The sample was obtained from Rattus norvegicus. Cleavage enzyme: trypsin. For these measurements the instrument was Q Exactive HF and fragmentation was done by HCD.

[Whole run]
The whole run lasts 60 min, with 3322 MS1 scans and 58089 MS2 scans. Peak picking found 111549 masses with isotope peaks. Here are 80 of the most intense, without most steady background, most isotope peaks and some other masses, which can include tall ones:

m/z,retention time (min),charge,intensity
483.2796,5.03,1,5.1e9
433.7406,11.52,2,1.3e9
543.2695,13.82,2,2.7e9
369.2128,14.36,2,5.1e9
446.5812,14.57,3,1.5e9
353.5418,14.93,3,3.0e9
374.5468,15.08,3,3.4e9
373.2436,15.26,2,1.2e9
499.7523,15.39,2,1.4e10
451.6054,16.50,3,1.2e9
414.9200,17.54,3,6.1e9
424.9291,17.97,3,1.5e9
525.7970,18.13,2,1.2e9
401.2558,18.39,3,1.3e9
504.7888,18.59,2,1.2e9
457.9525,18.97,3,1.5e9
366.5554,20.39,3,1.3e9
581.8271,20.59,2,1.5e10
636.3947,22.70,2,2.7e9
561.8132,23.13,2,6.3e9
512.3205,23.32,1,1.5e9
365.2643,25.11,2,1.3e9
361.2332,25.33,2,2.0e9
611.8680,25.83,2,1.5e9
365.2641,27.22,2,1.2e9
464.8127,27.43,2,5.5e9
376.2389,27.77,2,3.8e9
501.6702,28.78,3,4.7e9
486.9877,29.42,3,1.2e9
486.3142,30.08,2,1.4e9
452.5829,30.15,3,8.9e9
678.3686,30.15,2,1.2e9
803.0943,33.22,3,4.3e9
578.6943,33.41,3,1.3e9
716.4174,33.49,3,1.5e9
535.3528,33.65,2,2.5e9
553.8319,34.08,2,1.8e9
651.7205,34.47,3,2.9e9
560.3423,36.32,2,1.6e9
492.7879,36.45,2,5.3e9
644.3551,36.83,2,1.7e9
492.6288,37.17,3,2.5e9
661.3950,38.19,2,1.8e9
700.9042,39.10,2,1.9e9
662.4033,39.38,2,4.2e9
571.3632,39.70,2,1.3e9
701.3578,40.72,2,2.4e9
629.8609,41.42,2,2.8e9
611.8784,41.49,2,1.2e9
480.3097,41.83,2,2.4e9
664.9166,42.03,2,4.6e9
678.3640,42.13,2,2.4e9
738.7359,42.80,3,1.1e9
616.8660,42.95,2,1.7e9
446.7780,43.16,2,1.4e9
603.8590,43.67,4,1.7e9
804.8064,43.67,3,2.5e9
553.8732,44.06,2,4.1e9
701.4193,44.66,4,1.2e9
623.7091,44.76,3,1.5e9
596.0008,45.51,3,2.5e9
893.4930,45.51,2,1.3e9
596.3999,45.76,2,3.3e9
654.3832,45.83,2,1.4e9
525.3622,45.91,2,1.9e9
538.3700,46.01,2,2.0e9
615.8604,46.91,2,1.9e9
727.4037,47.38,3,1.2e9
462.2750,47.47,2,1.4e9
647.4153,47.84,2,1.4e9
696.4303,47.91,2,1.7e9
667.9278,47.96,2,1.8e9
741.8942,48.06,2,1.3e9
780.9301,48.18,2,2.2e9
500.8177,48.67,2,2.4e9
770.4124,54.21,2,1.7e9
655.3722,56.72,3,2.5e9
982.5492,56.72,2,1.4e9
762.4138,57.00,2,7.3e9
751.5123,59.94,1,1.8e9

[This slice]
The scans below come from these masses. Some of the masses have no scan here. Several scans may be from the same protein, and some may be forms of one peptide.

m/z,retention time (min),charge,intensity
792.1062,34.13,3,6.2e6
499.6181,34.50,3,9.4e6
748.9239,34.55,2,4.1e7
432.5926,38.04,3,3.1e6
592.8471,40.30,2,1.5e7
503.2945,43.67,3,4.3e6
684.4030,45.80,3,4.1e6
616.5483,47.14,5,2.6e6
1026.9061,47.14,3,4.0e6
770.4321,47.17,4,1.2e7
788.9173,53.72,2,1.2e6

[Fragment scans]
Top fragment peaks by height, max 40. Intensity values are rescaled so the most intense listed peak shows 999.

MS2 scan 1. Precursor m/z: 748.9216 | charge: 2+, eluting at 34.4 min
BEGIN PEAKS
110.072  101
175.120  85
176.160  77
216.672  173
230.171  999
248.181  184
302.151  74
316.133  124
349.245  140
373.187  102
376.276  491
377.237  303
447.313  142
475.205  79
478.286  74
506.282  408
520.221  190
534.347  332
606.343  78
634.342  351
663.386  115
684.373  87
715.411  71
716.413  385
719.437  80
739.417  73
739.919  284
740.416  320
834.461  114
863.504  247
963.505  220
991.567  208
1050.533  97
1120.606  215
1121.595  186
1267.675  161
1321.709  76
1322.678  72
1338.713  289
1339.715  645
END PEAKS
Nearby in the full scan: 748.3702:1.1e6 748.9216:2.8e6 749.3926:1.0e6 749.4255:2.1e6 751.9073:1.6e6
Candidates:
1. [TMT6plex]-FEQLSESAK[TMT6plex]: 99%
Protein: Sorting nexin-5 (Snx5, B1H267)
Assignments:
230.171	tag ion
349.245	a1
376.276	y1
377.237	b1
447.313	y2
478.286	a2
506.282	b2
534.347	y3
606.343	a3
634.342	b3
663.386	y4
739.919	precursor-H2O++
740.416	precursor-NH3++
834.461	b5
863.504	y6
963.505	b6
991.567	y7
1050.533	b7
1120.606	y8

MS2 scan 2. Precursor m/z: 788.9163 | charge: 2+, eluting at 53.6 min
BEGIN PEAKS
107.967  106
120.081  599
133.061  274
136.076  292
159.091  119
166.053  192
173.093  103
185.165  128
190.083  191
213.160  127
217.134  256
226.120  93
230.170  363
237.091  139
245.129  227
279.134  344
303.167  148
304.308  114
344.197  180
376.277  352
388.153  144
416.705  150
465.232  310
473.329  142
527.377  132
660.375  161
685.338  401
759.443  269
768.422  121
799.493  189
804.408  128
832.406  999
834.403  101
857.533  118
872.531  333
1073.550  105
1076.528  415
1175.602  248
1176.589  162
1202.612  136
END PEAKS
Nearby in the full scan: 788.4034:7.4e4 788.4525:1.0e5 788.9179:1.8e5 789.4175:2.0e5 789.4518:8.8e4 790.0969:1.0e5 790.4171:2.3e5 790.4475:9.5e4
Candidates:
1. [TMT6plex]-DPENFPFVVLGN: 99%
Protein: Ras-related protein Rab-7a (Rab7a, P09527)
Assignments:
120.081	imm F
133.061	y1
190.083	y2
230.170	tag ion
303.167	y3
344.197	internal PFV
685.338	b4
804.408	a5
832.406	b5
1076.528	b7
1175.602	b8

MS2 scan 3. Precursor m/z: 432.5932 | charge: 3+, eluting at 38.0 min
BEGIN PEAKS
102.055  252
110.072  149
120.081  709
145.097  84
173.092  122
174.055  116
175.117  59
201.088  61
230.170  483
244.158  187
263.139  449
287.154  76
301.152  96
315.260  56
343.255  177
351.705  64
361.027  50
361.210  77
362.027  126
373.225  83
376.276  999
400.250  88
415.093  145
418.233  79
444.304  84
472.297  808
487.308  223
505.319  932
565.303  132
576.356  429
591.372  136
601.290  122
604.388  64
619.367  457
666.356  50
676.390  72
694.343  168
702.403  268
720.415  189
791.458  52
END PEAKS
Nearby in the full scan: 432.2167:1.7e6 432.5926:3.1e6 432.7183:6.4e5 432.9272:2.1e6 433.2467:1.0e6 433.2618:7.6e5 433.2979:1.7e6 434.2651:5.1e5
Candidates:
1. [TMT6plex]-LEFTAEK[TMT6plex]: 99%
Protein: Nuclear pore complex protein Nup50 (Nup50, O08587)
Assignments:
102.055	imm E
120.081	imm F
145.097	internal TA-CO
173.092	internal TA
201.088	internal AE
230.170	tag ion
244.158	y2-H2O++
315.260	a1
343.255	b1
376.276	y1
444.304	a2
472.297	b2
487.308	y2-H2O
505.319	y2
576.356	y3
591.372	a3
619.367	b3
702.403	b4-H2O
720.415	b4
791.458	b5

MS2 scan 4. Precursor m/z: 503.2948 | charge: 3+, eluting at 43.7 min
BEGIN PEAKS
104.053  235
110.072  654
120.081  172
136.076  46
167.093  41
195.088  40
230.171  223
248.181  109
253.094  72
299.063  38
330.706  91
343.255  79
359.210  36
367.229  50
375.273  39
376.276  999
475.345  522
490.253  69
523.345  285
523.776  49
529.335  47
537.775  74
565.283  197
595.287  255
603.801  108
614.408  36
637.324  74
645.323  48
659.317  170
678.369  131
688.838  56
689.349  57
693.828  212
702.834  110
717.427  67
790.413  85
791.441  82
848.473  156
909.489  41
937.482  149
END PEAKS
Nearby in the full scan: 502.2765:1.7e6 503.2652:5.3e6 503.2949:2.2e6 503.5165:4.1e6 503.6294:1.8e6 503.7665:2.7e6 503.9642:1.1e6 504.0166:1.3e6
Candidates:
1. [TMT6plex]-YGDLLGHFK[TMT6plex]: 99%
Protein: Bis(monoacylglycero)phosphate synthase CLN5 (rCG_37035, A6HU87)
Assignments:
110.072	imm H
120.081	imm F
136.076	imm Y
167.093	internal GH-CO
195.088	internal GH
230.171	tag ion
330.706	y3++
376.276	y1
523.345	y2
565.283	b3
678.369	b4
717.427	y4
848.473	b6

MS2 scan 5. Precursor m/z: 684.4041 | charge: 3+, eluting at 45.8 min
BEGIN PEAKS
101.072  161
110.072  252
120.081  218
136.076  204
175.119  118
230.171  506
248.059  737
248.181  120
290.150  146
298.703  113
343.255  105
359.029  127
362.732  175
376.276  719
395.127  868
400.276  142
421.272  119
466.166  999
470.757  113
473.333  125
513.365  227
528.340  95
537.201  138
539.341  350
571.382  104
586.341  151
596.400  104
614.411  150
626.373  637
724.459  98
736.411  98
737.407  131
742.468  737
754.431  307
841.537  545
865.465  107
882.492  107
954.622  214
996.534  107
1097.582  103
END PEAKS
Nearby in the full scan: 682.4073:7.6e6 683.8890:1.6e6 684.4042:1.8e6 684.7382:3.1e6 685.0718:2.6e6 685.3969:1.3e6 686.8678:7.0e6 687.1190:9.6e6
Candidates:
1. [TMT6plex]-AVLTQVLTNQQSYK[TMT6plex]: 99%
Protein: E3 ubiquitin-protein ligase (Ubr3, D4A7F0)
Assignments:
101.072	imm Q
136.076	imm Y
230.171	tag ion
376.276	y1
400.276	b2
513.365	b3
539.341	y2
596.400	b4-H2O
614.411	b4
626.373	y3
724.459	b5-H2O
737.407	y4-NH3
742.468	b5
754.431	y4
841.537	b6
865.465	y5-NH3
882.492	y5
954.622	b7
996.534	y6
1097.582	y7

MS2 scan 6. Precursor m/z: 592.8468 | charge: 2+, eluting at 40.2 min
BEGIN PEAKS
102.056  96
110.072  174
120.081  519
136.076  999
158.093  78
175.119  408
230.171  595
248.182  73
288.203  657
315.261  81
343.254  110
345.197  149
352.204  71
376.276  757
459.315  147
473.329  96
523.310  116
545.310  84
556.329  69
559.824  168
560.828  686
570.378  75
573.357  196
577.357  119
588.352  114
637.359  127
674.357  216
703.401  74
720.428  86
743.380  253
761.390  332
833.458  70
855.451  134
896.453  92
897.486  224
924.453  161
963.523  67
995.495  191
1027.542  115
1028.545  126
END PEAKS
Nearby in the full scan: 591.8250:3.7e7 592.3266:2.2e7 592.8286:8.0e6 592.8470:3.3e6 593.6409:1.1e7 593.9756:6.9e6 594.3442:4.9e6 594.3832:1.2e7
Candidates:
1. [TMT6plex]-LLNPDDLR: 95%
Protein: Ankyrin repeat and LEM domain-containing protein 2 (Ankle2, Q7TP65)
Assignments:
158.093	y1-NH3
175.119	y1
230.171	tag ion
288.203	y2
315.261	a1
343.254	b1
570.378	b3
897.486	b6

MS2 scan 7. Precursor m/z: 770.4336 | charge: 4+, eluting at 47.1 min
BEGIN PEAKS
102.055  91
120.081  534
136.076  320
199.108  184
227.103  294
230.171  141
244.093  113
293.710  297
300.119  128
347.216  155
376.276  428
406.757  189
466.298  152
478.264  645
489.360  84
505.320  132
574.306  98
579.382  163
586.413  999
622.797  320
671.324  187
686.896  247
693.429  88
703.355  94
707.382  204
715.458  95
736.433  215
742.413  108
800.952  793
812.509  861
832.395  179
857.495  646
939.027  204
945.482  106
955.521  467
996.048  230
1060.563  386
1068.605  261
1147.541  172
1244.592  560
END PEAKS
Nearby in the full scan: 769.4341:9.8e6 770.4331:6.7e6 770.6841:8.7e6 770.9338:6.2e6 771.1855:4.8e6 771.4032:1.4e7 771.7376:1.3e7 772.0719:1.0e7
Candidates:
1. [TMT6plex]-NALK[TMT6plex]QETEVELYNEFPEPIK[TMT6plex]: 99%
Protein: Ras-related protein Rab-7a (Rab7a, P09527)
Assignments:
102.055	imm E
120.081	imm F
136.076	imm Y
199.108	internal PE-CO
227.103	internal PE
230.171	tag ion
244.093	internal NE
293.710	y3++
376.276	y1
406.757	y5++
489.360	y2
586.413	y3
686.896	b8++
715.458	y4
736.433	b9++
800.952	b10++
812.509	y5
857.495	b11++
939.027	b12++
996.048	b13++
1060.563	b14++
Another precursor seems to contribute: [TMT6plex]-HVINFDLPSDIEEYVHR, 3+, precursor 771.40. Ions: b2 466.298, b3 579.382, b4 693.429, y5 703.355, y6 832.395, y7 945.482, b6 955.521, b7 1068.605, y9 1147.541, y10 1244.592

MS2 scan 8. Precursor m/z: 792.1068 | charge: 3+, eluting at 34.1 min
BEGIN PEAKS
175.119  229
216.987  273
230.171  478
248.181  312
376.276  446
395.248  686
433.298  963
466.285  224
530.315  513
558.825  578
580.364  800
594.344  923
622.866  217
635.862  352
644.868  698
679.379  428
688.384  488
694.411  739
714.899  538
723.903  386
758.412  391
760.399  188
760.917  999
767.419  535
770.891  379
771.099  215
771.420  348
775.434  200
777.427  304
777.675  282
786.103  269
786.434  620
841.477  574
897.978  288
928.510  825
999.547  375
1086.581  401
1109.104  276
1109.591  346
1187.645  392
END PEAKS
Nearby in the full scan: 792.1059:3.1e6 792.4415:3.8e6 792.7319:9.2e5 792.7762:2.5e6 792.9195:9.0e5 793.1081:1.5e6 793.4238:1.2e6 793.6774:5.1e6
Candidates:
1. [TMT6plex]-K[TMT6plex]SDAAQGATSASFNFGK[TMT6plex]: 99%
Protein: Nuclear pore complex protein Nup50 (Nup50, O08587)
Assignments:
230.171	tag ion
376.276	y1
395.248	b3++
433.298	y2
466.285	b5++
530.315	b6++
558.825	b7++
580.364	y3
594.344	b8++
635.862	b9-H2O++
644.868	b9++
679.379	b10-H2O++
688.384	b10++
694.411	y4
714.899	b11-H2O++
723.903	b11++
758.412	b12-H2O++
767.419	b12++
786.103	precursor-H2O+++
786.434	precursor-NH3+++
841.477	y5
897.978	b14++
928.510	y6
999.547	y7
1086.581	y8

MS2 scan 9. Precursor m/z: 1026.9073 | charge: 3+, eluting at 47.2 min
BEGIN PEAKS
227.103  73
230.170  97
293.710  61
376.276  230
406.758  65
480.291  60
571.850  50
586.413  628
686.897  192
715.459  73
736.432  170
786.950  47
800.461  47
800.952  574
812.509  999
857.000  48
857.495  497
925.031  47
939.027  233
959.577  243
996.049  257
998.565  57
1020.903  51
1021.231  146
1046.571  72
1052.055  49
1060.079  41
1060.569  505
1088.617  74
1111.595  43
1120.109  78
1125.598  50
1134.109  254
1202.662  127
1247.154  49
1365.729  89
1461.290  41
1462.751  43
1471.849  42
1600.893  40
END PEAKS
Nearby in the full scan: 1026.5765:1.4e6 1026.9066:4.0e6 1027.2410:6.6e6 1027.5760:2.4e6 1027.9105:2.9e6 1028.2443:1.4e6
The same neutral mass as scan 7, in a different charge state and at about the same time. Shared peaks include that scan's b13++, b14++, y1, y3, y3++, y4, y5 and y5++.
Candidates:
1. [TMT6plex]-NALK[TMT6plex]QETEVELYNEFPEPIK[TMT6plex]: 99%
Protein: Ras-related protein Rab-7a (Rab7a, P09527)
Assignments:
227.103	internal PE
230.170	tag ion
293.710	y3++
376.276	y1
406.758	y5++
480.291	y6++
571.850	b6++
586.413	y3
686.897	b8++
715.459	y4
736.432	b9++
800.952	b10++
812.509	y5
857.495	b11++
939.027	b12++
959.577	y6
996.049	b13++
1020.903	precursor-H2O+++
1021.231	precursor-NH3+++
1052.055	b14-NH3++
1060.569	b14++
1088.617	y7
1125.598	b15-NH3++
1134.109	b15++
1202.662	y8
1247.154	b17++
1365.729	y9
1471.849	b9
1600.893	b10

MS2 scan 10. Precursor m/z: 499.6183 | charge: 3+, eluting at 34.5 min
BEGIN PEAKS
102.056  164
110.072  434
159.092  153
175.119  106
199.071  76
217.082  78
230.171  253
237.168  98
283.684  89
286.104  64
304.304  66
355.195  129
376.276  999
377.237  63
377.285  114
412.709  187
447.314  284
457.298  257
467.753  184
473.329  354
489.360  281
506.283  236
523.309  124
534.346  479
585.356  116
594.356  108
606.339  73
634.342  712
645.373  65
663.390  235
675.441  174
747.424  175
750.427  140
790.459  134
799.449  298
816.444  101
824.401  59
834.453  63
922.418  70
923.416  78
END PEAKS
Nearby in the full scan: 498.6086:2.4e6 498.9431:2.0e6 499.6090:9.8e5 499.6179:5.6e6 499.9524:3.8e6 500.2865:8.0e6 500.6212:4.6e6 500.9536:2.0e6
The same neutral mass as scan 1, in a different charge state and at about the same time. The peaks in common include scan 1's b1, b2, b3, b5, y1, y2, y3 and y4.
Candidates:
1. [TMT6plex]-FEQLSESAK[TMT6plex]: 99%
Protein: Sorting nexin-5 (Snx5, B1H267)
Assignments:
102.056	imm E
199.071	internal SE-H2O
217.082	internal SE
230.171	tag ion
376.276	y1
377.237	b1
447.314	y2
506.283	b2
534.346	y3
634.342	b3
645.373	y4-H2O
663.390	y4
747.424	b4
750.427	y5
816.444	b5-H2O
834.453	b5

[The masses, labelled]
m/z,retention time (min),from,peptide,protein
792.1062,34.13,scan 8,[TMT6plex]-K[TMT6plex]SDAAQGATSASFNFGK[TMT6plex],Nup50
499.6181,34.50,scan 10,[TMT6plex]-FEQLSESAK[TMT6plex],Snx5
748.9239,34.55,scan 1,[TMT6plex]-FEQLSESAK[TMT6plex],Snx5
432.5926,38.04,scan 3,[TMT6plex]-LEFTAEK[TMT6plex],Nup50
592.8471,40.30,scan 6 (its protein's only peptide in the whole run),[TMT6plex]-LLNPDDLR,Ankle2 (rests on one peptide)
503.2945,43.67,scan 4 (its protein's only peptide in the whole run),[TMT6plex]-YGDLLGHFK[TMT6plex],Bis(monoacylglycero)phosphate synthase CLN5 (A6HU87) (rests on one peptide)
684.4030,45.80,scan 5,[TMT6plex]-AVLTQVLTNQQSYK[TMT6plex],Ubr3
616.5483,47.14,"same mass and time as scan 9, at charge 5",[TMT6plex]-NALK[TMT6plex]QETEVELYNEFPEPIK[TMT6plex],Rab7a
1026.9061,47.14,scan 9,[TMT6plex]-NALK[TMT6plex]QETEVELYNEFPEPIK[TMT6plex],Rab7a
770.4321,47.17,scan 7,[TMT6plex]-NALK[TMT6plex]QETEVELYNEFPEPIK[TMT6plex],Rab7a
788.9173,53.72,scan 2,[TMT6plex]-DPENFPFVVLGN,Rab7a

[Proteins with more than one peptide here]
- Scans 2, 7 and 9: 2 peptides of Ras-related protein Rab-7a (Rab7a, P09527). These scans cover residues 114-125 and 172-191 of its 207 residues.
- Scans 3 and 8: 2 peptides of Nuclear pore complex protein Nup50 (Nup50, O08587). These scans cover residues 251-274 of its 467 residues.